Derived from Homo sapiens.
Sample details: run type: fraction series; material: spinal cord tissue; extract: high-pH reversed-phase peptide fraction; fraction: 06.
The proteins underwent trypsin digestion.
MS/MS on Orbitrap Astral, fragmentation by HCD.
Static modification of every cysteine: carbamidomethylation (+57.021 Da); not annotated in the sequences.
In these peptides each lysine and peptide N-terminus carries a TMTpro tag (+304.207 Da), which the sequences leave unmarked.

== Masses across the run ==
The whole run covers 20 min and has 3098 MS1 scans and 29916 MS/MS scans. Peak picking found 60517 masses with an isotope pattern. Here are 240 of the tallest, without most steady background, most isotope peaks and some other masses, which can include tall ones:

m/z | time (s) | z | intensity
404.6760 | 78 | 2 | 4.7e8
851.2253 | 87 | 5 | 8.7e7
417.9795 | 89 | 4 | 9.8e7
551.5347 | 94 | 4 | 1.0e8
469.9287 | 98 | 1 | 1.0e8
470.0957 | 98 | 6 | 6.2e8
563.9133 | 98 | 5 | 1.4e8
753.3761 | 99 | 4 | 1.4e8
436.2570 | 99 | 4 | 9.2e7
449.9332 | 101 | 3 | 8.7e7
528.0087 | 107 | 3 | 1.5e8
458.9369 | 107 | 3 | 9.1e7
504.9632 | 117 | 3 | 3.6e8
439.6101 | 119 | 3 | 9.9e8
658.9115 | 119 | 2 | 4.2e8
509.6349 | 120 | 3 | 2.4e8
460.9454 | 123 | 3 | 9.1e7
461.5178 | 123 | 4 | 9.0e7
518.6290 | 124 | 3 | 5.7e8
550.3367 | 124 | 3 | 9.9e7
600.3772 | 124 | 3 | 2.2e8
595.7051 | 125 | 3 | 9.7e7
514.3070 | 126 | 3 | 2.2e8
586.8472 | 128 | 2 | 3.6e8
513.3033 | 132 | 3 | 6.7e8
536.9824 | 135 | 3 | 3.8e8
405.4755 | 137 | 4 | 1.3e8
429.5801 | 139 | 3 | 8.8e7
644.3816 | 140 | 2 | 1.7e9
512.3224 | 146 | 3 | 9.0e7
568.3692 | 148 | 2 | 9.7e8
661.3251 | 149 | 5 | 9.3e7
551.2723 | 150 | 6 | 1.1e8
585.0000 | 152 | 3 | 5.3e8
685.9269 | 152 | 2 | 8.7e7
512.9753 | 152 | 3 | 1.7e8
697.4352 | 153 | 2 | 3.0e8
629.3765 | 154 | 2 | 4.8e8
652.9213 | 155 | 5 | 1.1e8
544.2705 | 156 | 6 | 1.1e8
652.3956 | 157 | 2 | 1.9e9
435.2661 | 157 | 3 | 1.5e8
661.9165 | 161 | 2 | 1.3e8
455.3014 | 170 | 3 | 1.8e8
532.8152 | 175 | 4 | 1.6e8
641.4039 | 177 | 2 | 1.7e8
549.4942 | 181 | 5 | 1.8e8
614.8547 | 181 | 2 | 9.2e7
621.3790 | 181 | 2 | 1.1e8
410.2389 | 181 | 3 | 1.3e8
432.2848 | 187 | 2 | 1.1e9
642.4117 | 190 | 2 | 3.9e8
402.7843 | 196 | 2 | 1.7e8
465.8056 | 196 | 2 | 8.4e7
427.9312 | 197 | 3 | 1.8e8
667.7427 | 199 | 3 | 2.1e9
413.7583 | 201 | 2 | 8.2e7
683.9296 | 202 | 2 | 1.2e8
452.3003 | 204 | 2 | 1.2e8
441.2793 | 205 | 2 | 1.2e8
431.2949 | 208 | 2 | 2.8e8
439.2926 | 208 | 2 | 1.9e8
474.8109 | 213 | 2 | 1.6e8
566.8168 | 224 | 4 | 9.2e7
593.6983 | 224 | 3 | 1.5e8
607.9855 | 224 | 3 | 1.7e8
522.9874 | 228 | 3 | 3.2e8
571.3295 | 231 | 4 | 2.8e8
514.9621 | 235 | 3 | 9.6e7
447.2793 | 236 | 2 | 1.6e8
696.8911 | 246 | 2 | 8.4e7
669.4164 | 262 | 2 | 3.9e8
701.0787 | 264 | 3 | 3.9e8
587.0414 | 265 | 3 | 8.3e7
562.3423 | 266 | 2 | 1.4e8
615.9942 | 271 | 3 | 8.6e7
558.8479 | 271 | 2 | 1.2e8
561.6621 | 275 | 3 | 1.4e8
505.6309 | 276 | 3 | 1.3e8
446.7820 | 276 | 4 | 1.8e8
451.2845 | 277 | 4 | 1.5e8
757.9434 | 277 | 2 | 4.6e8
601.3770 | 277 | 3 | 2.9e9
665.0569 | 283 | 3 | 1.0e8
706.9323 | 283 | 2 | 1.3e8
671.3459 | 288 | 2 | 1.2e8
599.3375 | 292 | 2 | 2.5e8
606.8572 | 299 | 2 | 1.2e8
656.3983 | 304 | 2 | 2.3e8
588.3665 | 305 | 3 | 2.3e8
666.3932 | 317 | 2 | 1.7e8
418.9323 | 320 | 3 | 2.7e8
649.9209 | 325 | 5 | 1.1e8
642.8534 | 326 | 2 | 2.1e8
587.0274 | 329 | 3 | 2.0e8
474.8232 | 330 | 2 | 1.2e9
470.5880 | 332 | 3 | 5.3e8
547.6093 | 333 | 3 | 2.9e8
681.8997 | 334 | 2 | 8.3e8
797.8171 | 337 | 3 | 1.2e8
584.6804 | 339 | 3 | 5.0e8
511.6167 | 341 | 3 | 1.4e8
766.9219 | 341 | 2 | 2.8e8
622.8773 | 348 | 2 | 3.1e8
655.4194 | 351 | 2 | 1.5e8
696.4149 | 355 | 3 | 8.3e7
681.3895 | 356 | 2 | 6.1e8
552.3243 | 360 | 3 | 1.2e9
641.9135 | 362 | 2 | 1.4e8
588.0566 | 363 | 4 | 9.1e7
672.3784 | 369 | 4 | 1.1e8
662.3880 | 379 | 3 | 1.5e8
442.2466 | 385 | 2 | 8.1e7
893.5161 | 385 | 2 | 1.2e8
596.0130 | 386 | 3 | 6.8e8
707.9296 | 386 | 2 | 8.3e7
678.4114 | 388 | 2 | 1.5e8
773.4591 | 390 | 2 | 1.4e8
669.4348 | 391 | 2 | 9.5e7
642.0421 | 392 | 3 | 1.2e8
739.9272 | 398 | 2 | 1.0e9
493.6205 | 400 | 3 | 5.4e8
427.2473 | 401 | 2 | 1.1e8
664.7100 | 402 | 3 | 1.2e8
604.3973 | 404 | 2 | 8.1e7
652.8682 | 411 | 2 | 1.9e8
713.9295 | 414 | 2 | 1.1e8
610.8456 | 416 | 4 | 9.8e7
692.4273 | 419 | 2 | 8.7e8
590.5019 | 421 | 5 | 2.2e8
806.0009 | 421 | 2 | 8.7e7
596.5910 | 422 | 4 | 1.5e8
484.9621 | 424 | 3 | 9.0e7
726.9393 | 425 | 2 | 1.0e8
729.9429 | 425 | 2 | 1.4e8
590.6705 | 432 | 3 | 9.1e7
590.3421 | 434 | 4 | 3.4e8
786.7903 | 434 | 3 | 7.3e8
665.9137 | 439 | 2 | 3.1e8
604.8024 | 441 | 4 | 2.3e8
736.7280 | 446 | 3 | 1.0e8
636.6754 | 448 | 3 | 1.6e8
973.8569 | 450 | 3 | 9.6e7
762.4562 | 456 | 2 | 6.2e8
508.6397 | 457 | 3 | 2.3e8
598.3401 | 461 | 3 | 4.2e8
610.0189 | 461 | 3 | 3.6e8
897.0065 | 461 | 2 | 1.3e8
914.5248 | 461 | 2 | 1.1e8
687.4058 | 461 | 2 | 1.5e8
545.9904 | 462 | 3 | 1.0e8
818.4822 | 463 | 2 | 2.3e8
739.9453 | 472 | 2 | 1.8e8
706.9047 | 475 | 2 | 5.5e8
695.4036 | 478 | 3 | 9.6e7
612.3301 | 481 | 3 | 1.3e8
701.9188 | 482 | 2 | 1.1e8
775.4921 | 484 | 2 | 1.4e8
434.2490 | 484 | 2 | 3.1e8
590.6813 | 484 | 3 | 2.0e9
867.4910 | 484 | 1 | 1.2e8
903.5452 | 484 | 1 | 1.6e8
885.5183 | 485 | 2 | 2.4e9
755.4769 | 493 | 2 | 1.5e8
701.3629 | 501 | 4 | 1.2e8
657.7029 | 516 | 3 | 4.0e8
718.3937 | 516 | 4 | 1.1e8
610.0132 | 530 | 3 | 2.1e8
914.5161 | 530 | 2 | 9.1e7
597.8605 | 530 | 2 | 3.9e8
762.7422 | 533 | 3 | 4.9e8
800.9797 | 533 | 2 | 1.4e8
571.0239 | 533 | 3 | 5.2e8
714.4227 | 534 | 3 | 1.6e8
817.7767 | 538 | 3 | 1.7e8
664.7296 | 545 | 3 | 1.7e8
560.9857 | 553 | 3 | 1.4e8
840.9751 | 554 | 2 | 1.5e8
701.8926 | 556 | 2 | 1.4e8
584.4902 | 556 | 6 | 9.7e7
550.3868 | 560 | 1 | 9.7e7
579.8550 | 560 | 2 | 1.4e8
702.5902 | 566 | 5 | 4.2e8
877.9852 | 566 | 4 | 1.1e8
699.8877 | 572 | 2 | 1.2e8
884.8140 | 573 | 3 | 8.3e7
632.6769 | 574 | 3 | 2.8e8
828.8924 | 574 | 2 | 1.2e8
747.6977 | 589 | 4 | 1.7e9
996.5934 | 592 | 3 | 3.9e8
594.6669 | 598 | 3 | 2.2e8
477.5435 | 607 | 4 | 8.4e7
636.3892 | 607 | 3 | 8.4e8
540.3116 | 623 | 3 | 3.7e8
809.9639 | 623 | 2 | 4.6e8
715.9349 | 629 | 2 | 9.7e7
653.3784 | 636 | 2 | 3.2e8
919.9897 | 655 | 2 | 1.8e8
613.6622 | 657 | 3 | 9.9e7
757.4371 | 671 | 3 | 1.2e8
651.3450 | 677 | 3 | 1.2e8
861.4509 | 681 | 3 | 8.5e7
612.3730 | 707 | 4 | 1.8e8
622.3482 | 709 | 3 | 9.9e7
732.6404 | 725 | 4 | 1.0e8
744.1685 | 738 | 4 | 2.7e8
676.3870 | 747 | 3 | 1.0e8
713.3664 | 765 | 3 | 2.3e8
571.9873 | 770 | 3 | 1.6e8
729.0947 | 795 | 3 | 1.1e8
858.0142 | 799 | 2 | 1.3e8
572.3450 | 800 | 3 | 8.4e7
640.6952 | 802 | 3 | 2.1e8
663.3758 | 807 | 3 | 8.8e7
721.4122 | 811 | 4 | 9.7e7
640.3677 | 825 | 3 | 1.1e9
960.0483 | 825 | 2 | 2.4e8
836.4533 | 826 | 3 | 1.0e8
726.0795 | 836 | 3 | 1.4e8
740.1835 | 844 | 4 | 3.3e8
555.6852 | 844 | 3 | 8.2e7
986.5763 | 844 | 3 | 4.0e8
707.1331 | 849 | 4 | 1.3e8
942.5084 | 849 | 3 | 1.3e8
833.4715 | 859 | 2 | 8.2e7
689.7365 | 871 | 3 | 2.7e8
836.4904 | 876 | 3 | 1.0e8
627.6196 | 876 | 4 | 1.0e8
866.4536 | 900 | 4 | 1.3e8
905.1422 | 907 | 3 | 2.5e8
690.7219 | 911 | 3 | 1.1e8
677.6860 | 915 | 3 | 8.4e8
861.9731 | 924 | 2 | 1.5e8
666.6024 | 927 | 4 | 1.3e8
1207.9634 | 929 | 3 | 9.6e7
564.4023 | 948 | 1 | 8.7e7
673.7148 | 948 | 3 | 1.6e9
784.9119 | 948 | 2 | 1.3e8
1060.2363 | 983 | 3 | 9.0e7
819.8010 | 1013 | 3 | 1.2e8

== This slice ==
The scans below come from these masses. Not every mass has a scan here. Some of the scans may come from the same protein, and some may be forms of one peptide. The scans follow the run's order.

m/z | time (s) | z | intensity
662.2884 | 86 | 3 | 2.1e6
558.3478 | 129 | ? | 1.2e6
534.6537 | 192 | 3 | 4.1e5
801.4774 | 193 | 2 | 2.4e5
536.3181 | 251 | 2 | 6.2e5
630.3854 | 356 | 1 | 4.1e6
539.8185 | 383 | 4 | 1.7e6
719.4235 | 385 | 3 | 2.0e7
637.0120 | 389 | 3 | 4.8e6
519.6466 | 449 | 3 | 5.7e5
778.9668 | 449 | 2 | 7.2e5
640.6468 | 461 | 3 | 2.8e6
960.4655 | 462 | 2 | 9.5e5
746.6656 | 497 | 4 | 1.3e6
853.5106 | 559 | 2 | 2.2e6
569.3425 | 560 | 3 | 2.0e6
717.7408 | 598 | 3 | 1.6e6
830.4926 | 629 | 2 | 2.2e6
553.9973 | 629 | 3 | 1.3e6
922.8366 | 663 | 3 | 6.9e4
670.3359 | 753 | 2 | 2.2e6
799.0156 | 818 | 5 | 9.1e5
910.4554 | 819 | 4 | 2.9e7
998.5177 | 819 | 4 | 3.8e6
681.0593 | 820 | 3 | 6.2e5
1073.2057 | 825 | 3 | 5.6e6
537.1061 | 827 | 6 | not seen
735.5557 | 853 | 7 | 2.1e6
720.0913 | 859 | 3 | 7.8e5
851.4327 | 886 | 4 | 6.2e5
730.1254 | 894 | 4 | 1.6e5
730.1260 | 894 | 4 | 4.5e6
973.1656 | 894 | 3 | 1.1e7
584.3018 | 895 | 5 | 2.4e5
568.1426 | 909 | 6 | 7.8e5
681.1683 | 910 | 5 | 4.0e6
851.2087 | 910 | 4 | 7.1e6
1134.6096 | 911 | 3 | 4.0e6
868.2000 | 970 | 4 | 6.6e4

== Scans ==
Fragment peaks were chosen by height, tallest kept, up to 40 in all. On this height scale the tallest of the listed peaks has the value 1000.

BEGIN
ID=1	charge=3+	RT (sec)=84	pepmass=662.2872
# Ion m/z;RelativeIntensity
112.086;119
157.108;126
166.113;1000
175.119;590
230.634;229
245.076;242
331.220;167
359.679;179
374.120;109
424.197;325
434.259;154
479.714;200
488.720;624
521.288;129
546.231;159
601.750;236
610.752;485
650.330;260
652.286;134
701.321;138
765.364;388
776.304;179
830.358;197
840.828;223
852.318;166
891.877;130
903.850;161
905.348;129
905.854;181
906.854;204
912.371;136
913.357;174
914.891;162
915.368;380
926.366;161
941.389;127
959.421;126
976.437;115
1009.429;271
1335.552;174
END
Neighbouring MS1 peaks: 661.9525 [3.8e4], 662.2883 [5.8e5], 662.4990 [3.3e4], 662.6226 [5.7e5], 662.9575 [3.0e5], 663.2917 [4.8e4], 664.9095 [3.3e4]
ID: ESEDEDEEEEERR - very strong
What each peak is:
* 175.119 = y1 +R
* 331.220 = y2 +R
* 166.113 = y2 2+
* 230.634 = y3 2+ +E
* 359.679 = y5 2+ +EE
* 424.197 = y6 2+ +E
* 976.437 = y7 +E
* 488.720 = y7 2+
* 546.231 = y8 2+ +D
* 610.752 = y9 2+ +E
* 1335.552 = y10 +D
* 776.304 = y12 2+ +SE
* 434.259 = b1 +E
* 521.288 = b2 +S
* 650.330 = b3 +E
* 765.364 = b4 +D
* 1009.429 = b6 +ED
* 157.108 = y1-H2O
* 701.321 = y5-NH3
* 830.358 = y6-NH3
* 959.421 = y7-NH3
* 479.714 = y7-H2O 2+
* 601.750 = y9-H2O 2+
* 245.076 = internal ED
* 374.120 = internal EDE
* 112.086 = immonium R-NH3

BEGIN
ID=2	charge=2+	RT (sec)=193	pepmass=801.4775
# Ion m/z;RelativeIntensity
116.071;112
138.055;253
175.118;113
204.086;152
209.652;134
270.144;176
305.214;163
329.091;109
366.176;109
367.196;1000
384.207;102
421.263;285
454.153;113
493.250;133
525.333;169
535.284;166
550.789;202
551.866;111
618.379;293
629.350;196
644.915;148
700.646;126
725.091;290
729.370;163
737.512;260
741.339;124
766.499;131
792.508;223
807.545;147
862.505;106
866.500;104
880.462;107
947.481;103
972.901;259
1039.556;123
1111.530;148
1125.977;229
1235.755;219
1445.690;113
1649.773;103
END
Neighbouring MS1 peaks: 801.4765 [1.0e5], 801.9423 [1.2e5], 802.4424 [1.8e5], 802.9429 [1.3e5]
ID: KGVSSPAPPGP - very strong
What each peak is:
* 116.071 = y1 +P
* 270.144 = y3 +PG
* 367.196 = y4 +P
* 535.284 = y6 +PA
* 737.512 = b1 +K
* 1235.755 = b7
* 618.379 = b7 2+
* 525.333 = b5-H2O 2+
* 305.214 = cleaved tag

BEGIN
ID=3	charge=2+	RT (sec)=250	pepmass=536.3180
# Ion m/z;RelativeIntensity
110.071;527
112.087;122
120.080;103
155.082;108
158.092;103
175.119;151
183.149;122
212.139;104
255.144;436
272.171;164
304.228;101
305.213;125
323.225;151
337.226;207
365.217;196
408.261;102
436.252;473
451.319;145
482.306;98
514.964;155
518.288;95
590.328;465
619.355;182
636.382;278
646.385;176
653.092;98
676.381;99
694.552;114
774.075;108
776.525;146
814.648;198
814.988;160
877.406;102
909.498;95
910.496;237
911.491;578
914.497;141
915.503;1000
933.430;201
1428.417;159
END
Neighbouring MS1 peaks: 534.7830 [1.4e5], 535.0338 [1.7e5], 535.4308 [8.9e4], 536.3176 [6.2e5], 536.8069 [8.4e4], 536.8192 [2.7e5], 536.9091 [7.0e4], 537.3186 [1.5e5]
ID: MPGPLPR - strong
What each peak is:
* 175.119 = y1 +R
* 272.171 = y2 +P
* 482.306 = y4 +PL
* 636.382 = y6 +PG
* 436.252 = b1 +M
* 590.328 = b3 +PG
* 158.092 = y1-NH3
* 255.144 = y2-NH3
* 619.355 = y6-NH3
* 408.261 = a1
* 365.217 = internal PGPL
* 112.087 = immonium R-NH3
* 305.213 = cleaved tag

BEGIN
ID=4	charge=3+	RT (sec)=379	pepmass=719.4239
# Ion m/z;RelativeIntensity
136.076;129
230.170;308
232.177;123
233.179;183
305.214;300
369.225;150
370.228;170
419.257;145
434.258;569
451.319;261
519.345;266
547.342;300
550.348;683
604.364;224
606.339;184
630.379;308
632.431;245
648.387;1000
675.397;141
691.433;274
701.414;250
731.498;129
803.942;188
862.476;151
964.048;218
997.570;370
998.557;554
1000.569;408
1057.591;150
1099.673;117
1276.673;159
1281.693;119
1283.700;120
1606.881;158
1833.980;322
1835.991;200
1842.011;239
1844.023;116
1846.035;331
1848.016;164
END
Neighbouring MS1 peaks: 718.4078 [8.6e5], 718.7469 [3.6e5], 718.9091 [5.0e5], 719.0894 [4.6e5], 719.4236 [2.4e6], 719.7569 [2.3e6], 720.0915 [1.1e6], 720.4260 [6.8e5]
ID: TLIVRPDNTYEVK - very strong
What each peak is:
* 451.319 = y1 +K
* 1057.591 = y6
* 519.345 = b2 +TL
* 632.431 = b3 +I
* 731.498 = b4 +V
* 1099.673 = b7 +RPD
* 550.348 = b7 2+
* 1606.881 = b11
* 803.942 = b11 2+
* 136.076 = immonium Y
* 305.214 = cleaved tag

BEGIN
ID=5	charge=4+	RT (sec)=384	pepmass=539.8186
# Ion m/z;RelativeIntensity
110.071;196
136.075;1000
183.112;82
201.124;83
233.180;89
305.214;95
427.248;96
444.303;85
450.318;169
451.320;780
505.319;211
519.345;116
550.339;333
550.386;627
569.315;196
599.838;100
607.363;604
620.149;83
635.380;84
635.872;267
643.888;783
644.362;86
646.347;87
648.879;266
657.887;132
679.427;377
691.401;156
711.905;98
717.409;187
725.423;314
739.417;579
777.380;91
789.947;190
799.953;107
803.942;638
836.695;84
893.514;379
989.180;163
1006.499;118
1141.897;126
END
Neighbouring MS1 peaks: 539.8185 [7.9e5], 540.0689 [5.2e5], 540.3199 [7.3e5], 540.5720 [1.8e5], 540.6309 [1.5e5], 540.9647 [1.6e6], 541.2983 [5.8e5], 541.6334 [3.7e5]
Same neutral mass as scan 4, in a different charge state and at about the same time. Shared peaks include scan 4's b2, b7 2+, b11 2+ and y1.
ID: TLIVRPDNTYEVK - very strong
What each peak is:
* 451.320 = y1 +K
* 550.386 = y2 +V
* 679.427 = y3 +E
* 519.345 = b2 +TL
* 444.303 = b5 2+ +IVR
* 550.339 = b7 2+ +PD
* 607.363 = b8 2+ +N
* 657.887 = b9 2+ +T
* 739.417 = b10 2+ +Y
* 803.942 = b11 2+ +E
* 648.879 = b9-H2O 2+
* 136.075 = immonium Y
* 305.214 = cleaved tag

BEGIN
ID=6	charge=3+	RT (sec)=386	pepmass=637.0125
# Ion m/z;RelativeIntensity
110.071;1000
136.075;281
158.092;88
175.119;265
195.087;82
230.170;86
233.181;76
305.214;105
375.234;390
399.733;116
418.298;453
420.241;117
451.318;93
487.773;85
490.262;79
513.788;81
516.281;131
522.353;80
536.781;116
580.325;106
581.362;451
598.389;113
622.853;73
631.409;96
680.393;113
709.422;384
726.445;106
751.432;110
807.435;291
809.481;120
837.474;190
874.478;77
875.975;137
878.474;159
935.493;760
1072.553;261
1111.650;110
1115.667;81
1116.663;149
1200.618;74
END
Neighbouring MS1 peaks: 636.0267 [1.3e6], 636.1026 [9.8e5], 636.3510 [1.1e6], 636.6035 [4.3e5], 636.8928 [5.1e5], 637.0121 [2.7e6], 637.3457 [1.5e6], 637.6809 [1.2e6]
ID: LYQQHGAGLFDVTR - very strong
What each peak is:
* 175.119 = y1 +R
* 375.234 = y3 +VT
* 490.262 = y4 +D
* 807.435 = y7 +GLF
* 878.474 = y8 +A
* 935.493 = y9 +G
* 1072.553 = y10 +H
* 536.781 = y10 2+
* 1200.618 = y11 +Q
* 418.298 = b1 +L
* 581.362 = b2 +Y
* 709.422 = b3 +Q
* 837.474 = b4 +Q
* 487.773 = b5 2+ +H
* 516.281 = b6 2+ +G
* 158.092 = y1-NH3
* 809.481 = a4
* 195.087 = internal HG
* 110.071 = immonium H
* 136.075 = immonium Y
* 305.214 = cleaved tag

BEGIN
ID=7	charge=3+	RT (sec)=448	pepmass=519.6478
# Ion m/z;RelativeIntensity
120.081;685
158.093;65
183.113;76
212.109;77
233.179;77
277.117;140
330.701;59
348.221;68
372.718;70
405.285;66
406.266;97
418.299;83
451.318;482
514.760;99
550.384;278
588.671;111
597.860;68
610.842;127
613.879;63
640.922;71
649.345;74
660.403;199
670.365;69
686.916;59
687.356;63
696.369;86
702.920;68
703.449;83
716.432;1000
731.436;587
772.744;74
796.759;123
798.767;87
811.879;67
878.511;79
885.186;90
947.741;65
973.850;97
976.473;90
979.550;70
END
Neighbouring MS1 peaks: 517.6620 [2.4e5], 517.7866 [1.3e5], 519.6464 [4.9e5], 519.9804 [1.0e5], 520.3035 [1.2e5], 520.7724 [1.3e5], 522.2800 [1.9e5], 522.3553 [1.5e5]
ID: LGAGGAFEVK - very strong
What each peak is:
* 451.318 = y1 +K
* 550.384 = y2 +V
* 418.299 = b1 +L
* 660.403 = b5
* 731.436 = b6 +A
* 878.511 = b7 +F
* 120.081 = immonium F

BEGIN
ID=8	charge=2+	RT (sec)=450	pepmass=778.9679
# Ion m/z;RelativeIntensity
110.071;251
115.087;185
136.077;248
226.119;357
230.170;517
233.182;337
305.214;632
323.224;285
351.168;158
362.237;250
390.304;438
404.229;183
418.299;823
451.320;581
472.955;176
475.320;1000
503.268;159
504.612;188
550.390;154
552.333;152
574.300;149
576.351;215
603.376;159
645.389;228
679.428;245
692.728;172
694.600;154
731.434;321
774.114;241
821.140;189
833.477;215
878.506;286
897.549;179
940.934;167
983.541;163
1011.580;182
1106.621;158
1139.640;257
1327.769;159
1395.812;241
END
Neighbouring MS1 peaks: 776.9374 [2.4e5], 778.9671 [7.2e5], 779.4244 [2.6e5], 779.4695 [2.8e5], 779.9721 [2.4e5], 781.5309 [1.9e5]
Same neutral mass as scan 7, at another charge and at about the same time. The peaks in common include scan 7's b1, b6, b7, y1 and y2.
ID: LGAGGAFEVK - very strong
What each peak is:
* 451.320 = y1 +K
* 550.390 = y2 +V
* 679.428 = y3 +E
* 1011.580 = y7
* 1139.640 = y9 +GA
* 418.299 = b1 +L
* 475.320 = b2 +G
* 603.376 = b4 +AG
* 731.434 = b6 +GA
* 878.506 = b7 +F
* 1106.621 = b9 +EV
* 390.304 = a1
* 305.214 = cleaved tag

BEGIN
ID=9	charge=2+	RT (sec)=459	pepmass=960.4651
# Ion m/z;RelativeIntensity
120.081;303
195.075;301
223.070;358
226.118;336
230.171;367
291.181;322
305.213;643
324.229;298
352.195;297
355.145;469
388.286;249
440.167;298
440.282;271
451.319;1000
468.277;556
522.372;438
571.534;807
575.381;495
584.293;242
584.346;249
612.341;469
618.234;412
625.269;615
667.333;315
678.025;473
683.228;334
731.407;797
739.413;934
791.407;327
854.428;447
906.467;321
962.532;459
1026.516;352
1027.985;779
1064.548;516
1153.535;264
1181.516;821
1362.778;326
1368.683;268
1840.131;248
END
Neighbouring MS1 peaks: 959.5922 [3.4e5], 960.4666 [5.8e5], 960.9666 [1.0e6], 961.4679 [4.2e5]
ID: YGSFFCDCGAK - very strong
What each peak is:
* 451.319 = y1 +K
* 739.413 = y4 +CGA
* 854.428 = y5 +D
* 468.277 = b1 +Y
* 612.341 = b3 +GS
* 906.467 = b5 +FF
* 1181.516 = b7 +CD
* 440.282 = a1
* 584.346 = a3
* 1153.535 = a7
* 120.081 = immonium F
* 305.213 = cleaved tag

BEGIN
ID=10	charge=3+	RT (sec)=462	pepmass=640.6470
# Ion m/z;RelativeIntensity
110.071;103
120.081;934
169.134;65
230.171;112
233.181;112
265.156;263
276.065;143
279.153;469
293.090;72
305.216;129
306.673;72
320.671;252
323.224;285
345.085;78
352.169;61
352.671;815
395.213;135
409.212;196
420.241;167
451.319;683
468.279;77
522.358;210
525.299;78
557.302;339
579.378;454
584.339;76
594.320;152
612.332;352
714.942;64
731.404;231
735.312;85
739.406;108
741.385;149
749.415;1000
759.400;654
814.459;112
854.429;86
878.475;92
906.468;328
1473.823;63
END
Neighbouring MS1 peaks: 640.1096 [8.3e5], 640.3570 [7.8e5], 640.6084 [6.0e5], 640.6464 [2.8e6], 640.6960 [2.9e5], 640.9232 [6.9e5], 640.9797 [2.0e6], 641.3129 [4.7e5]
Same neutral mass as scan 9, in a different charge state and at about the same time. The peaks in common include scan 9's b1, b3, b5, y1, y4 and y5.
ID: YGSFFCDCGAK - very strong
What each peak is:
* 451.319 = y1 +K
* 522.358 = y2 +A
* 579.378 = y3 +G
* 739.406 = y4 +C
* 854.429 = y5 +D
* 468.279 = b1 +Y
* 525.299 = b2 +G
* 612.332 = b3 +S
* 759.400 = b4 +F
* 906.468 = b5 +F
* 594.320 = b3-H2O
* 741.385 = b4-H2O
* 584.339 = a3
* 731.404 = a4
* 878.475 = a5
* 276.065 = internal CD
* 120.081 = immonium F
* 305.216 = cleaved tag

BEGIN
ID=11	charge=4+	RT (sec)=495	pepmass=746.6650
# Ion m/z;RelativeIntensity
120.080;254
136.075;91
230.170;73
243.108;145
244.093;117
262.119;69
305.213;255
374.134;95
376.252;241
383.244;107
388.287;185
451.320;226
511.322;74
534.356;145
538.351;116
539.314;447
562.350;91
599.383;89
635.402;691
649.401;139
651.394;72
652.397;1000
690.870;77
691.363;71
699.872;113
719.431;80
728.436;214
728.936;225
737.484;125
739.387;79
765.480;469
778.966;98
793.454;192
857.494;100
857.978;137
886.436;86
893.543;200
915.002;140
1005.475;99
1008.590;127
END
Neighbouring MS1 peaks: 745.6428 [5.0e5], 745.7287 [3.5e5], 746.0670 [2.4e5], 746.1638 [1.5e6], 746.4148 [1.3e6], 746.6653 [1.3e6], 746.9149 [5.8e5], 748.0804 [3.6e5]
ID: AYLLQNFNEEGTTEKPSK as its M+2 isotope - strong
What each peak is:
* 451.320 = y1 +K
* 538.351 = y2 +S
* 635.402 = y3 +P
* 534.356 = y4 2+ +K
* 649.401 = y6 2+ +TE
* 728.436 = y8 2+ +GT
* 376.252 = b1 +A
* 539.314 = b2 +Y
* 652.397 = b3 +L
* 765.480 = b4 +L
* 893.543 = b5 +Q
* 719.431 = y8-H2O 2+
* 511.322 = a2
* 737.484 = a4
* 243.108 = internal QN
* 244.093 = internal NE
* 262.119 = internal NF
* 562.350 = internal EK
* 120.080 = immonium F
* 136.075 = immonium Y
* 305.213 = cleaved tag
* 728.936 = y8 2+ isotope

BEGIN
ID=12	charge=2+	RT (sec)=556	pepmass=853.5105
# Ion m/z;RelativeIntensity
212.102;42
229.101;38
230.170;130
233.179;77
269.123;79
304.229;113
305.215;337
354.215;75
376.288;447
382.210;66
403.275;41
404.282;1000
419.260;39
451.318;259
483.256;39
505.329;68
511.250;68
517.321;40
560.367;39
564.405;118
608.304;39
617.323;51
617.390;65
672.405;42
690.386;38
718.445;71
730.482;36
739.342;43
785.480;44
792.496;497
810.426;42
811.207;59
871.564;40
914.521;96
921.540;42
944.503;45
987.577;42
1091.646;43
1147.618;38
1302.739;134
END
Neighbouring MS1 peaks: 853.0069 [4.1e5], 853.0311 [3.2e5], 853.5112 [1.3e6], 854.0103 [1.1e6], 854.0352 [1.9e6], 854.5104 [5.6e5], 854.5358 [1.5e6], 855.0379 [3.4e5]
ID: VPNGIEPMLK - very strong
What each peak is:
* 451.318 = y1 +K
* 564.405 = y2 +L
* 792.496 = y4 +PM
* 921.540 = y5 +E
* 1091.646 = y7 +GI
* 1302.739 = y9 +PN
* 404.282 = b1 +V
* 672.405 = b4 +PNG
* 785.480 = b5 +I
* 914.521 = b6 +E
* 376.288 = a1
* 212.102 = internal PN
* 229.101 = internal PM
* 269.123 = internal PNG
* 382.210 = internal PNGI
* 511.250 = internal PNGIE
* 608.304 = internal PNGIEP
* 305.215 = cleaved tag

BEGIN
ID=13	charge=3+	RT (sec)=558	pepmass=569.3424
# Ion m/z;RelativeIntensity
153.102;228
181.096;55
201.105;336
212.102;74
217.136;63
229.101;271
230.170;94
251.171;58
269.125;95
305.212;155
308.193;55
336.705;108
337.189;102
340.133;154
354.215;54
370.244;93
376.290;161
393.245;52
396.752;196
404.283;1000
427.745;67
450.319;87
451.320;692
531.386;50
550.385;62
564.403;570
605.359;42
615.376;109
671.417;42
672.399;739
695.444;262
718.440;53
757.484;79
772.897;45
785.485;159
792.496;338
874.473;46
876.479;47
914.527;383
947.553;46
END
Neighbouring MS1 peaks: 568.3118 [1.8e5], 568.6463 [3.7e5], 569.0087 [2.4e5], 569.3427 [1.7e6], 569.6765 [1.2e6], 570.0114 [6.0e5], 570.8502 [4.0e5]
Same neutral mass as scan 12, in a different charge state and at about the same time. Recurring here: scan 12's b1, b4, b5, b6, y1, y2 and y4.
ID: VPNGIEPMLK - very strong
What each peak is:
* 451.320 = y1 +K
* 564.403 = y2 +L
* 695.444 = y3 +M
* 792.496 = y4 +P
* 396.752 = y4 2+
* 404.283 = b1 +V
* 615.376 = b3 +PN
* 672.399 = b4 +G
* 785.485 = b5 +I
* 914.527 = b6 +E
* 376.290 = a1
* 757.484 = a5
* 201.105 = internal PM-CO
* 212.102 = internal PN
* 229.101 = internal PM
* 269.125 = internal PNG
* 305.212 = cleaved tag

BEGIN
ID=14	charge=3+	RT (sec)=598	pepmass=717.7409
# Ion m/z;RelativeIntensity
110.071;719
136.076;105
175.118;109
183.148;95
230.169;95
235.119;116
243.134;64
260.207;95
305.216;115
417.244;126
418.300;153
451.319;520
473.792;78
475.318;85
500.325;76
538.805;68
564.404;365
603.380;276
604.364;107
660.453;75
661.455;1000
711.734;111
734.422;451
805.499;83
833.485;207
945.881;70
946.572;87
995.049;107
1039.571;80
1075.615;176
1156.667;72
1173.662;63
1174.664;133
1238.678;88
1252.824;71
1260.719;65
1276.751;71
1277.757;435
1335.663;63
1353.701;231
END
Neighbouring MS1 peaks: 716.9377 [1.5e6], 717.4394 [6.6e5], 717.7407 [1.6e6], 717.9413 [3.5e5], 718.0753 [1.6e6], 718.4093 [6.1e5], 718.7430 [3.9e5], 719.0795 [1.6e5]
ID: LGQMVLEYDHPLK - very strong
What each peak is:
* 451.319 = y1 +K
* 564.404 = y2 +L
* 661.455 = y3 +P
* 538.805 = y6 2+ +YDH
* 418.300 = b1 +L
* 475.318 = b2 +G
* 603.380 = b3 +Q
* 734.422 = b4 +M
* 833.485 = b5 +V
* 946.572 = b6 +L
* 1075.615 = b7 +E
* 1238.678 = b8 +Y
* 1353.701 = b9 +D
* 711.734 = p-H2O 3+
* 235.119 = internal HP
* 243.134 = internal LE
* 110.071 = immonium H
* 136.076 = immonium Y
* 305.216 = cleaved tag

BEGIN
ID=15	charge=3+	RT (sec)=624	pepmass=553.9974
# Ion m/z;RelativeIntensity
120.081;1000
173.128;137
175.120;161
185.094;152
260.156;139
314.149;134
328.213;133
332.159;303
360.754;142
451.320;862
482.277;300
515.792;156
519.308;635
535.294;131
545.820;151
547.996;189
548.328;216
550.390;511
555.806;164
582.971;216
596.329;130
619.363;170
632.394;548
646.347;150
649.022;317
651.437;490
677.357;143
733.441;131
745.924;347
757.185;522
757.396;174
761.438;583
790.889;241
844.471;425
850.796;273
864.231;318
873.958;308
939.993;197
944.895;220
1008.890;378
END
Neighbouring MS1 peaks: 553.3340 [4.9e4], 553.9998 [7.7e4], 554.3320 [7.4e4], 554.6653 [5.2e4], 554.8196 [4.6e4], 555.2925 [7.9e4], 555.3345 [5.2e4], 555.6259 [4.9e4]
ID: DVLETFTVK - very strong
What each peak is:
* 451.320 = y1 +K
* 550.390 = y2 +V
* 651.437 = y3 +T
* 519.308 = b2 +DV
* 632.394 = b3 +L
* 761.438 = b4 +E
* 844.471 = b5-H2O
* 733.441 = a4
* 547.996 = p-H2O 3+
* 548.328 = p-NH3 3+
* 120.081 = immonium F

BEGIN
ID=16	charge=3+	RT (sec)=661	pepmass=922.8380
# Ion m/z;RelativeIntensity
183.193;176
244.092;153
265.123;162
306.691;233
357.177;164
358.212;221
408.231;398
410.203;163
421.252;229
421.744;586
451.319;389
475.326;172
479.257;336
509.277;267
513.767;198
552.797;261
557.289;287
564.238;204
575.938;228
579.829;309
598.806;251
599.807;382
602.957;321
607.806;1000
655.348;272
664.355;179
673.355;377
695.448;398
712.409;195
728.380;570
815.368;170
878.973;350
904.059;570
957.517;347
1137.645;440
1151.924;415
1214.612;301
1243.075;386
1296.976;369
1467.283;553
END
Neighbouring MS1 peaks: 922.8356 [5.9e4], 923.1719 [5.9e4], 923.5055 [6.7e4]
ID: VAHMVDSSTLAGLEPGTTPFK - strong
What each peak is:
* 451.319 = y1 +K
* 695.448 = y3 +PF
* 475.326 = b2 +VA
* 306.691 = b3 2+ +H
* 421.744 = b5 2+ +MV
* 957.517 = b6 +D
* 479.257 = b6 2+
* 673.355 = b10 2+
* 513.767 = b7-H2O 2+
* 557.289 = b8-H2O 2+
* 1214.612 = b9-H2O
* 607.806 = b9-H2O 2+
* 664.355 = b10-H2O 2+
* 728.380 = b12-H2O 2+
* 357.177 = internal PGTT

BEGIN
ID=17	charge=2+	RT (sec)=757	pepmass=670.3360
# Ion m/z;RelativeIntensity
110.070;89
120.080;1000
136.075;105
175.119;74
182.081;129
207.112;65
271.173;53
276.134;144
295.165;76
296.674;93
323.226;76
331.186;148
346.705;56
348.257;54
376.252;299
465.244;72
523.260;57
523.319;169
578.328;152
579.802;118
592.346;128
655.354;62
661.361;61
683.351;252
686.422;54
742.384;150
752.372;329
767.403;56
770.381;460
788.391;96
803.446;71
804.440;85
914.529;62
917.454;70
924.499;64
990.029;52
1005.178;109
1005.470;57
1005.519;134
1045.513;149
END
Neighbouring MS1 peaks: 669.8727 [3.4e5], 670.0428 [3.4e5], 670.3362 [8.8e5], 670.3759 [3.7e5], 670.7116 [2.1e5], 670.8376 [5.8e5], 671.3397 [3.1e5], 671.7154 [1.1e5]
ID: AFSCFQYL - very strong
What each peak is:
* 295.165 = y2 +YL
* 376.252 = b1 +A
* 523.319 = b2 +F
* 770.381 = b4 +SC
* 917.454 = b5 +F
* 1045.513 = b6 +Q
* 592.346 = b3-H2O
* 752.372 = b4-H2O
* 348.257 = a1
* 742.384 = a4
* 276.134 = internal FQ
* 120.080 = immonium F
* 136.075 = immonium Y

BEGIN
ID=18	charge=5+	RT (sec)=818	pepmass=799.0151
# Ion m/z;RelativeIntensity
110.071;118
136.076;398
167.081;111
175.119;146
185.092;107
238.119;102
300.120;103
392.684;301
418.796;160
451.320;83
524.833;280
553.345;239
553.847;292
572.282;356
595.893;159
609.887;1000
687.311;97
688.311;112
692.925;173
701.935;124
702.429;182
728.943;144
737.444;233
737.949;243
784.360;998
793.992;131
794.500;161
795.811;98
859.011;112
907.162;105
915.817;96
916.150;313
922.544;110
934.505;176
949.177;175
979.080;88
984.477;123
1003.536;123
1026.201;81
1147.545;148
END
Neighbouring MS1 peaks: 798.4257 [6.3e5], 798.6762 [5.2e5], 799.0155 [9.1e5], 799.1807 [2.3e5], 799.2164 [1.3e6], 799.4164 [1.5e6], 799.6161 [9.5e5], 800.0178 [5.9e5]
ID: KVPDGLPSALEQLYMEHNNVYTVPDSYFR - very strong
What each peak is:
* 175.119 = y1 +R
* 572.282 = y4 +SYF
* 687.311 = y5 +D
* 784.360 = y6 +P
* 392.684 = y6 2+
* 984.477 = y8 +TV
* 1147.545 = y9 +Y
* 418.796 = b2 2+ +KV
* 524.833 = b4 2+ +PD
* 553.345 = b5 2+ +G
* 609.887 = b6 2+ +L
* 701.935 = b8 2+ +PS
* 737.444 = b9 2+ +A
* 793.992 = b10 2+ +L
* 922.544 = b12 2+ +EQ
* 979.080 = b13 2+ +L
* 915.817 = b19 3+
* 692.925 = b8-H2O 2+
* 728.943 = b9-NH3 2+
* 167.081 = internal PS-H2O
* 185.092 = internal PS
* 300.120 = internal PDS
* 110.071 = immonium H
* 136.076 = immonium Y
* 553.847 = b5 2+ isotope
* 737.949 = b9 2+ isotope
* 794.500 = b10 2+ isotope

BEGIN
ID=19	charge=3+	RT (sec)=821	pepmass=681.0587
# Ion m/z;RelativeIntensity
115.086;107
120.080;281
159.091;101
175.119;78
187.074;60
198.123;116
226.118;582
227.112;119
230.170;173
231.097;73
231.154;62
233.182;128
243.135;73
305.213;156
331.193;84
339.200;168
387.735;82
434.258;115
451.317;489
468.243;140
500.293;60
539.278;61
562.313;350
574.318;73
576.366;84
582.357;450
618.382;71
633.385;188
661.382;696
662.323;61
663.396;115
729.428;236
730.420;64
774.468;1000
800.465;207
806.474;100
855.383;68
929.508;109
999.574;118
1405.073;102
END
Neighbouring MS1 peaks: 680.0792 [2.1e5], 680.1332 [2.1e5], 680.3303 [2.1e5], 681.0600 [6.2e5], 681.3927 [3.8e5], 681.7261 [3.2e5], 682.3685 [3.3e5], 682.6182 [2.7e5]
ID: EQVLPQLEAFMK - very strong
What each peak is:
* 451.317 = y1 +K
* 582.357 = y2 +M
* 729.428 = y3 +F
* 800.465 = y4 +A
* 929.508 = y5 +E
* 434.258 = b1 +E
* 562.313 = b2 +Q
* 661.382 = b3 +V
* 774.468 = b4 +L
* 999.574 = b6 +PQ
* 633.385 = a3
* 198.123 = internal PQ-CO
* 226.118 = internal PQ
* 243.135 = internal LE
* 339.200 = internal LPQ
* 468.243 = internal PQLE
* 539.278 = internal PQLEA
* 120.080 = immonium F
* 305.213 = cleaved tag

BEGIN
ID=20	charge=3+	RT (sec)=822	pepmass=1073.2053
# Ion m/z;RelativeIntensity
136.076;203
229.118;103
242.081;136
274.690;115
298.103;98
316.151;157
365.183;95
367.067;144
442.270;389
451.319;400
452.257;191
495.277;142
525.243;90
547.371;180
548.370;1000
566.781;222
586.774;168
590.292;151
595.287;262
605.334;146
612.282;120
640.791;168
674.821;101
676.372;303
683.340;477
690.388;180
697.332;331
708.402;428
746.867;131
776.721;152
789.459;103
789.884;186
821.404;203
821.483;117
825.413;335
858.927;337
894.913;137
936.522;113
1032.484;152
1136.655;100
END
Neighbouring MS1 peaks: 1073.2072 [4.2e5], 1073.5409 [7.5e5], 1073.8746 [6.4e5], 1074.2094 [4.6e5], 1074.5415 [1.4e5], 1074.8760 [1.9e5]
ID: HYALNCCGLAGGVEQFISDICPK - very strong
What each peak is:
* 451.319 = y1 +K
* 548.370 = y2 +P
* 274.690 = y2 2+
* 708.402 = y3 +C
* 821.483 = y4 +I
* 936.522 = y5 +D
* 442.270 = b1 +H
* 605.334 = b2 +Y
* 676.372 = b3 +A
* 789.459 = b4 +L
* 452.257 = b5 2+ +N
* 612.282 = b7 2+ +CC
* 640.791 = b8 2+ +G
* 697.332 = b9 2+ +L
* 789.884 = b12 2+ +AGG
* 690.388 = y3-H2O
* 894.913 = b14-H2O 2+
* 1032.484 = b16-H2O 2+
* 229.118 = internal VE
* 316.151 = internal ISD
* 136.076 = immonium Y

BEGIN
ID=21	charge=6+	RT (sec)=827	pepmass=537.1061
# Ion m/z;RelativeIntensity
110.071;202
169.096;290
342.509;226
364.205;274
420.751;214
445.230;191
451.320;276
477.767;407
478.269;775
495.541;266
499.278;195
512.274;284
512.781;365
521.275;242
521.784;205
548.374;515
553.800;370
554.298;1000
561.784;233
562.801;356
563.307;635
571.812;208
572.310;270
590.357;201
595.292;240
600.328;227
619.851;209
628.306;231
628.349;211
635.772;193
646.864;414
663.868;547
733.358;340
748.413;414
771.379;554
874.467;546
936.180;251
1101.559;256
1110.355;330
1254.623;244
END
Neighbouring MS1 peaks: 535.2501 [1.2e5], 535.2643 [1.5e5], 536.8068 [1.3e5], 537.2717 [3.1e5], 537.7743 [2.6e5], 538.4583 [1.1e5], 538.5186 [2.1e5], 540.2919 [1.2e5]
ID: HYALNCCGLAGGVEQFISDICPK - weak
What each peak is:
* 451.320 = y1 +K
* 548.374 = y2 +P
* 512.274 = y6 2+
* 110.071 = immonium H
* 512.781 = y6 2+ isotope

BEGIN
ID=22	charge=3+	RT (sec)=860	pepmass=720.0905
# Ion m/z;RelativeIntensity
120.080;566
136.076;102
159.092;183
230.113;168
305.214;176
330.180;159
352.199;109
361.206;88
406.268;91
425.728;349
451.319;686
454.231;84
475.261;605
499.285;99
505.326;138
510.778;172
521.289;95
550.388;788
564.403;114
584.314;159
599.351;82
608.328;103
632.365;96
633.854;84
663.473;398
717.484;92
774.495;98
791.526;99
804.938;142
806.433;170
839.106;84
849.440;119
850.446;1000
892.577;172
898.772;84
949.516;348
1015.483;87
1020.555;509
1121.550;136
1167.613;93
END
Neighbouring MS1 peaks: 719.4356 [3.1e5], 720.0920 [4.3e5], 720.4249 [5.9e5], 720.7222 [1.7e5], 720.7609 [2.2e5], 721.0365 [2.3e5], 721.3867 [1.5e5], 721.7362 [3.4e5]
ID: SESLEVAFVTQLVK - very strong
What each peak is:
* 451.319 = y1 +K
* 550.388 = y2 +V
* 663.473 = y3 +L
* 791.526 = y4 +Q
* 892.577 = y5 +T
* 521.289 = b2 +SE
* 850.446 = b5 +SLE
* 949.516 = b6 +V
* 1020.555 = b7 +A
* 1167.613 = b8 +F
* 230.113 = internal TQ
* 120.080 = immonium F
* 305.214 = cleaved tag

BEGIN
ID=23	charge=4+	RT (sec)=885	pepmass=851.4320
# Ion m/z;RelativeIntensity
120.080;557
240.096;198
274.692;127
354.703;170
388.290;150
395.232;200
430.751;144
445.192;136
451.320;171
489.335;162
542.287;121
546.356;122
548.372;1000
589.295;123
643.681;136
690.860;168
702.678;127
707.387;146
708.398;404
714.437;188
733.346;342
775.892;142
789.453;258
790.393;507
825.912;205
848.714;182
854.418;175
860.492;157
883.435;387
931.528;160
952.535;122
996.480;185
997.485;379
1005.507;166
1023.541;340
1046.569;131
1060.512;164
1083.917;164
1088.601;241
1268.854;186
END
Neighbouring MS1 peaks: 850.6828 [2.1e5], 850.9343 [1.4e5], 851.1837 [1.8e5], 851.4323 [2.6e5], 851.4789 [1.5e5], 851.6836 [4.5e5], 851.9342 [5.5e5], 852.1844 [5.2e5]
Compared with scan 20, the neutral mass is about 185.10 Da heavier. Recurring here: that scan's y1, y2, y2 2+ and y3. Moved by the same mass, divided by the ion's charge: scan 20's b8 2+ to 733.346 (b10 2+ here).
ID: AIHYALN(+0.98)CCGLAGGVEQFISDICPK - strong
What each peak is:
* 451.320 = y1 +K
* 548.372 = y2 +P
* 274.692 = y2 2+
* 708.398 = y3 +C
* 354.703 = y3 2+
* 1023.541 = y6 +SDI
* 489.335 = b2 +AI
* 789.453 = b4 +HY
* 395.232 = b4 2+
* 860.492 = b5 +A
* 430.751 = b5 2+
* 1088.601 = b7 +LN(+0.98)
* 733.346 = b10 2+ +CCG
* 996.480 = b16 2+
* 1060.512 = b17 2+ +Q
* 120.080 = immonium F

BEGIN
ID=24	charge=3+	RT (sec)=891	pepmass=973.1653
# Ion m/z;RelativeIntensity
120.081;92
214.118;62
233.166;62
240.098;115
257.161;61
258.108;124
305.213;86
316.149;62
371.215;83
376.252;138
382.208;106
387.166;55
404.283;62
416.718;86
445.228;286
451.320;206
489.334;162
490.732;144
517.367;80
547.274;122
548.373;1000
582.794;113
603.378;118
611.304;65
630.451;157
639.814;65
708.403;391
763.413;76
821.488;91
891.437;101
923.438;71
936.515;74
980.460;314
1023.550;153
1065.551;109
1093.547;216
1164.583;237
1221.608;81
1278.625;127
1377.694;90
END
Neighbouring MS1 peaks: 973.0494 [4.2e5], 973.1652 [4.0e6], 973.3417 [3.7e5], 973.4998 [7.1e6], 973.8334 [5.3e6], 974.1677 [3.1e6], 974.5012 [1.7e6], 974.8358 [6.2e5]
Compared with scan 20, this peptide measures about 300.12 Da lighter. Recurring here: that scan's y1, y2, y3, y4 and y5. Shifted by that mass: that scan's b3 to 376.252 (b1 here), b4 to 489.334 (b2 here).
ID: ALNCCGLAGGVEQFISDICPK - very strong
What each peak is:
* 451.320 = y1 +K
* 548.373 = y2 +P
* 708.403 = y3 +C
* 821.488 = y4 +I
* 936.515 = y5 +D
* 1023.550 = y6 +S
* 376.252 = b1 +A
* 489.334 = b2 +L
* 603.378 = b3 +N
* 763.413 = b4 +C
* 923.438 = b5 +C
* 980.460 = b6 +G
* 1093.547 = b7 +L
* 1164.583 = b8 +A
* 1221.608 = b9 +G
* 1278.625 = b10 +G
* 1377.694 = b11 +V
* 1065.551 = a7
* 214.118 = internal GGV
* 240.098 = internal EQ-H2O
* 258.108 = internal EQ
* 316.149 = internal ISD
* 120.081 = immonium F
* 305.213 = cleaved tag

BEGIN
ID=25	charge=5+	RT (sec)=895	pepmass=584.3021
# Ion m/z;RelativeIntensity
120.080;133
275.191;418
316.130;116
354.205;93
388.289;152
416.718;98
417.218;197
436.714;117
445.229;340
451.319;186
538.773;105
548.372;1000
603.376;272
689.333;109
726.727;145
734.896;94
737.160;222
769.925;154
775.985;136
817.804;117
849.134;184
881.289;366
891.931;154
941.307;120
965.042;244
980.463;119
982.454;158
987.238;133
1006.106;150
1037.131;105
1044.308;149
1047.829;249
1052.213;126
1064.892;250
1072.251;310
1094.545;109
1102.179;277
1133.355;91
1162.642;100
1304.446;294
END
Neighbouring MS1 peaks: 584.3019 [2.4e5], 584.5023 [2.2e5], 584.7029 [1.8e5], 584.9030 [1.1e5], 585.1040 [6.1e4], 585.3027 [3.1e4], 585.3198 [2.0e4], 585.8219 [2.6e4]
Same neutral mass as scan 24, in a different charge state and at about the same time. The peaks in common include scan 24's b3, b6, y1 and y2.
ID: ALNCCGLAGGVEQFISDICPK - weak
What each peak is:
* 451.319 = y1 +K
* 548.372 = y2 +P
* 603.376 = b3 +ALN
* 980.463 = b6 +CCG
* 120.080 = immonium F

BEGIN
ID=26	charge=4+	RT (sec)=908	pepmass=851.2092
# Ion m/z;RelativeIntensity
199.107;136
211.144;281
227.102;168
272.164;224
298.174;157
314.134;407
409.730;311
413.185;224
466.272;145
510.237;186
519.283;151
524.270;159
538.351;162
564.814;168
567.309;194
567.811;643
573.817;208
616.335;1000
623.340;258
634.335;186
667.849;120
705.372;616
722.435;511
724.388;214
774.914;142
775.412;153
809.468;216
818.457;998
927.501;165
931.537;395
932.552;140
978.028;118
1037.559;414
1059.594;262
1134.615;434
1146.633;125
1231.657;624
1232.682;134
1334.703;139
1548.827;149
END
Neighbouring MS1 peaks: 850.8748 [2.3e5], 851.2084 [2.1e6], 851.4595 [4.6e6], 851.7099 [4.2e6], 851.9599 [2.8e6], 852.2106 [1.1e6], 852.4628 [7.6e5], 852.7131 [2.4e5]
ID: EAEALLQSMGLTPESPIVPPPMSPSSK - very strong
What each peak is:
* 538.351 = y2 +SK
* 722.435 = y4 +PS
* 809.468 = y5 +S
* 1037.559 = y7 +PM
* 519.283 = y7 2+
* 1134.615 = y8 +P
* 567.811 = y8 2+
* 1231.657 = y9 +P
* 616.335 = y9 2+
* 927.501 = y15 2+
* 978.028 = y16 2+ +T
* 634.335 = b3 +EAE
* 705.372 = b4 +A
* 818.457 = b5 +L
* 931.537 = b6 +L
* 1059.594 = b7 +Q
* 1146.633 = b8 +S
* 1334.703 = b10 +MG
* 1548.827 = b12 +LT
* 199.107 = internal TP
* 211.144 = internal PI
* 227.102 = internal PE
* 298.174 = internal SPI
* 314.134 = internal PES
* 413.185 = internal PPMS
* 510.237 = internal PPPMS
* 524.270 = internal PESPI
* 623.340 = internal PESPIV

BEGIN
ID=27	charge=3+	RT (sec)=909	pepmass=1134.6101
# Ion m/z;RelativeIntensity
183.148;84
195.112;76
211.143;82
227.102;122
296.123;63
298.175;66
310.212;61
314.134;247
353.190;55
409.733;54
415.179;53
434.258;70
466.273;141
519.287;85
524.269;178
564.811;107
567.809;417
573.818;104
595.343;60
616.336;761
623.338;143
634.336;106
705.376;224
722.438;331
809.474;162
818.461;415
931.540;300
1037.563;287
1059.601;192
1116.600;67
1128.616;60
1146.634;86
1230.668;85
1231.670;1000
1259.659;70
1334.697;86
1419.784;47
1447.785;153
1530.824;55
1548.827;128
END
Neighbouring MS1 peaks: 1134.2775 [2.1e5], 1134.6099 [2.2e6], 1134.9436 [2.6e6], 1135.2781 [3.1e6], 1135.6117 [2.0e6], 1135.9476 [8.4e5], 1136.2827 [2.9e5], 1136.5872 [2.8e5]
The same neutral mass as scan 26, at another charge and at about the same time. Recurring here: that scan's b12, y4, y5, y7, y7 2+, y8 2+, y9 and y9 2+.
ID: EAEALLQSMGLTPESPIVPPPMSPSSK - very strong
What each peak is:
* 722.438 = y4
* 809.474 = y5 +S
* 1037.563 = y7 +PM
* 519.287 = y7 2+
* 567.809 = y8 2+ +P
* 1231.670 = y9 +P
* 616.336 = y9 2+
* 434.258 = b1 +E
* 634.336 = b3 +AE
* 705.376 = b4 +A
* 818.461 = b5 +L
* 931.540 = b6 +L
* 1059.601 = b7 +Q
* 1146.634 = b8 +S
* 1334.697 = b10 +MG
* 1447.785 = b11 +L
* 1548.827 = b12 +T
* 1116.600 = y8-H2O
* 1259.659 = b9-H2O
* 1530.824 = b12-H2O
* 1419.784 = a11
* 183.148 = internal PI-CO
* 195.112 = internal PP
* 211.143 = internal PI
* 227.102 = internal PE
* 296.123 = internal PES-H2O
* 298.175 = internal SPI
* 310.212 = internal PIV
* 314.134 = internal PES
* 524.269 = internal PESPI
* 623.338 = internal PESPIV

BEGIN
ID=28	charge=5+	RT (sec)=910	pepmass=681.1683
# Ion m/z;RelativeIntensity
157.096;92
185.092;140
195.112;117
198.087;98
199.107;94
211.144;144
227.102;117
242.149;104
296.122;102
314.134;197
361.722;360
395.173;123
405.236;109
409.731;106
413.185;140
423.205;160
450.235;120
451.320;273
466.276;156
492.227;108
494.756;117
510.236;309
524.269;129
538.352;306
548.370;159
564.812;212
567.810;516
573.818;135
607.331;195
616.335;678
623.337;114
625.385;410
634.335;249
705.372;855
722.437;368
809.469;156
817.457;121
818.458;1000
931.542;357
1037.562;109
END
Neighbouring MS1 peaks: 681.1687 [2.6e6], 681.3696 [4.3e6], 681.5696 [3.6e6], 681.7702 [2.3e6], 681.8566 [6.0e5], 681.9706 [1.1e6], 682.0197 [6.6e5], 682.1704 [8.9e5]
The same neutral mass as scan 26, at another charge and at about the same time. The peaks in common include scan 26's b5, b6, y2, y4, y5, y7, y8 2+ and y9 2+.
ID: EAEALLQSMGLTPESPIVPPPMSPSSK - strong
What each peak is:
* 451.320 = y1 +K
* 538.352 = y2 +S
* 625.385 = y3 +S
* 722.437 = y4 +P
* 361.722 = y4 2+
* 809.469 = y5 +S
* 405.236 = y5 2+
* 1037.562 = y7 +PM
* 567.810 = y8 2+ +P
* 616.335 = y9 2+ +P
* 634.335 = b3 +EAE
* 705.372 = b4 +A
* 818.458 = b5 +L
* 931.542 = b6 +L
* 607.331 = y9-H2O 2+
* 157.096 = internal SP-CO
* 185.092 = internal SP
* 195.112 = internal PP
* 199.107 = internal TP
* 211.144 = internal PI
* 227.102 = internal PE
* 242.149 = internal LQ
* 296.122 = internal PES-H2O
* 314.134 = internal PES
* 413.185 = internal PPMS
* 423.205 = internal PPPM
* 510.236 = internal PPPMS
* 524.269 = internal PESPI
* 623.337 = internal PESPIV

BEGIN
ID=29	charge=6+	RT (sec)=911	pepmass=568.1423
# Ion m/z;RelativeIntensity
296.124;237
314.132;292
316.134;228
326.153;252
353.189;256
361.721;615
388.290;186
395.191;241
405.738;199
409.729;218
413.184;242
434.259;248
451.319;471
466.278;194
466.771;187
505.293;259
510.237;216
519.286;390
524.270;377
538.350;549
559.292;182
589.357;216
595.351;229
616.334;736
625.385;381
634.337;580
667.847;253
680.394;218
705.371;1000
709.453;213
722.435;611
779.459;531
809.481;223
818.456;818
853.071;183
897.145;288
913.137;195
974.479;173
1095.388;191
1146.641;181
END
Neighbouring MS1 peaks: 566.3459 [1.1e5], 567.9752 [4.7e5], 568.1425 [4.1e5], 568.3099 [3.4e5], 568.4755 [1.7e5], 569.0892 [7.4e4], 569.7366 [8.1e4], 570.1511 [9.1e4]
ID: EAEALLQSMGLTPESPIVPPPMSPSSK as its M+2 isotope - very strong
What each peak is:
* 451.319 = y1 +K
* 538.350 = y2 +S
* 625.385 = y3 +S
* 722.435 = y4 +P
* 361.721 = y4 2+
* 519.286 = y7 2+ +PMS
* 616.334 = y9 2+ +PP
* 434.259 = b1 +E
* 505.293 = b2 +A
* 634.337 = b3 +E
* 705.371 = b4 +A
* 818.456 = b5 +L
* 1146.641 = b8 +LQS
* 559.292 = y8-NH3 2+
* 296.124 = internal PES-H2O
* 314.132 = internal PES
* 316.134 = internal PMS
* 326.153 = internal PPM
* 413.184 = internal PPMS
* 510.237 = internal PPPMS
* 524.270 = internal PESPI

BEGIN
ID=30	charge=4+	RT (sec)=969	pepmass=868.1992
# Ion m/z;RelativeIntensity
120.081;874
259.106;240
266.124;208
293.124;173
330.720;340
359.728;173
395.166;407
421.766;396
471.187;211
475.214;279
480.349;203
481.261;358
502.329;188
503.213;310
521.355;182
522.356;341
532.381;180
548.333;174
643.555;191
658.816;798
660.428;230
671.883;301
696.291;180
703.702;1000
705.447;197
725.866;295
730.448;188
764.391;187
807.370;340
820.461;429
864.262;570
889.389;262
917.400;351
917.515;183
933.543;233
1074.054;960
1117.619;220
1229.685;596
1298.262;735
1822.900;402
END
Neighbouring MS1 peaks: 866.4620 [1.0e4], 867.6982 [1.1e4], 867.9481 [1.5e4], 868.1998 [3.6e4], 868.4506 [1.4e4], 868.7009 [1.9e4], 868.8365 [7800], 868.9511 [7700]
ID: LLECLEFNPEEFYHLLEAAEGHAK as its M+2 isotope - moderate; else LLECLEFDPEEFYHLLEAAEGHAK as its M+1 isotope - very weak
What each peak is under the best match:
* 522.356 = y2 +AK
* 1229.685 = y9
* 671.883 = y10 2+ +L
* 660.428 = b3 +LLE
* 820.461 = b4 +C
* 933.543 = b5 +L
* 266.124 = internal GHA
* 395.166 = internal AEGH
* 503.213 = internal PEEF
* 120.081 = immonium F

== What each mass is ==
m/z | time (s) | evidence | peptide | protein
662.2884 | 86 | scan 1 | ESEDEDEEEEERR | TMEM132E
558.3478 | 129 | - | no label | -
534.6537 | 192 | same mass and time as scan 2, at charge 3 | KGVSSPAPPGP | MAST1
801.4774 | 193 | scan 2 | KGVSSPAPPGP | MAST1
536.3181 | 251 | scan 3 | MPGPLPR | FMOD
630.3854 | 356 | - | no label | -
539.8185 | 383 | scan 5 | TLIVRPDNTYEVK | CALR
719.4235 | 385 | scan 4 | TLIVRPDNTYEVK | CALR
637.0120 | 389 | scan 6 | LYQQHGAGLFDVTR | TPP1
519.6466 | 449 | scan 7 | LGAGGAFEVK | MAST1
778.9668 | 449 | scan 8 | LGAGGAFEVK | MAST1
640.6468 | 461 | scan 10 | YGSFFCDCGAK | UBR4
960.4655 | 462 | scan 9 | YGSFFCDCGAK | UBR4
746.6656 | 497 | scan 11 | AYLLQNFNEEGTTEKPSK as its M+2 isotope | UBR4
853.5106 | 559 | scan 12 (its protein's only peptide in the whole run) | VPNGIEPMLK | CUL5 (rests on one peptide)
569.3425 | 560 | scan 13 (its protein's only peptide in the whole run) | VPNGIEPMLK | CUL5 (rests on one peptide)
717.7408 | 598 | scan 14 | LGQMVLEYDHPLK | NCKAP1L
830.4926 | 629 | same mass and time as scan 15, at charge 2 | DVLETFTVK | CD9
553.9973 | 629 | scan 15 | DVLETFTVK | CD9
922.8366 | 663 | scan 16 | VAHMVDSSTLAGLEPGTTPFK | TMEM132E
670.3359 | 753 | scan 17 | AFSCFQYL | ZNF799
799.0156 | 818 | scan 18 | KVPDGLPSALEQLYMEHNNVYTVPDSYFR | FMOD
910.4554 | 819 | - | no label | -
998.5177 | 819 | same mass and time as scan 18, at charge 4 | KVPDGLPSALEQLYMEHNNVYTVPDSYFR | FMOD
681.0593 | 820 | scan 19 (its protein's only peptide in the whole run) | EQVLPQLEAFMK | C7orf25 (rests on one peptide)
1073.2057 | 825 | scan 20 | HYALNCCGLAGGVEQFISDICPK | CD9
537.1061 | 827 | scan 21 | HYALNCCGLAGGVEQFISDICPK (uncertain) | CD9, if the peptide is right
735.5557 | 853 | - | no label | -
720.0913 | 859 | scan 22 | SESLEVAFVTQLVK | MAST1
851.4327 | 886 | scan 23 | AIHYALN(+0.98)CCGLAGGVEQFISDICPK | CD9
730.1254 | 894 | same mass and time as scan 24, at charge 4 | ALNCCGLAGGVEQFISDICPK | CD9
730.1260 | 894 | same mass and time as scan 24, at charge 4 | ALNCCGLAGGVEQFISDICPK | CD9
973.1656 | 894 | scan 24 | ALNCCGLAGGVEQFISDICPK | CD9
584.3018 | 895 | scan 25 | ALNCCGLAGGVEQFISDICPK (uncertain) | CD9, if the peptide is right
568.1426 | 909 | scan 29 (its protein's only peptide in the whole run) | EAEALLQSMGLTPESPIVPPPMSPSSK as its M+2 isotope | DYNC1I2 (rests on one peptide)
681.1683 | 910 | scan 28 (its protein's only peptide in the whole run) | EAEALLQSMGLTPESPIVPPPMSPSSK | DYNC1I2 (rests on one peptide)
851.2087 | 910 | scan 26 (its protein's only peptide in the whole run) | EAEALLQSMGLTPESPIVPPPMSPSSK | DYNC1I2 (rests on one peptide)
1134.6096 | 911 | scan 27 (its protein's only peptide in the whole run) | EAEALLQSMGLTPESPIVPPPMSPSSK | DYNC1I2 (rests on one peptide)
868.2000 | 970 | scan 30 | LLECLEFNPEEFYHLLEAAEGHAK as its M+2 isotope (uncertain) | MAST1, if the peptide is right

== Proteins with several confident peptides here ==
- Scans 1 and 16: 2 peptides of Transmembrane protein 132E (TMEM132E, Q6IEE7). These scans cover residues 567-579 and 639-659 of its 1074 residues.
- Scans 2, 7, 8 and 22: 3 peptides of Microtubule-associated serine/threonine-protein kinase 1 (MAST1, Q9Y2H9). These scans cover residues 263-276, 633-642 and 1560-1570 of its 1570 residues. Scan 30 may belong here too.
- Scans 3 and 18: 2 peptides of Fibromodulin (FMOD, Q06828). These scans cover residues 170-176 and 237-265 of its 376 residues.
- Scans 9, 10 and 11: 2 peptides of E3 ubiquitin-protein ligase UBR4 (UBR4, Q5T4S7). These scans cover residues 1175-1192 and 1709-1719 of its 5183 residues.
- Scans 15, 20, 23 and 24: 4 peptides of CD9 antigen (CD9, P21926). These scans cover residues 145-169 and 171-179 of its 228 residues. Scans 21 and 25 may belong here too.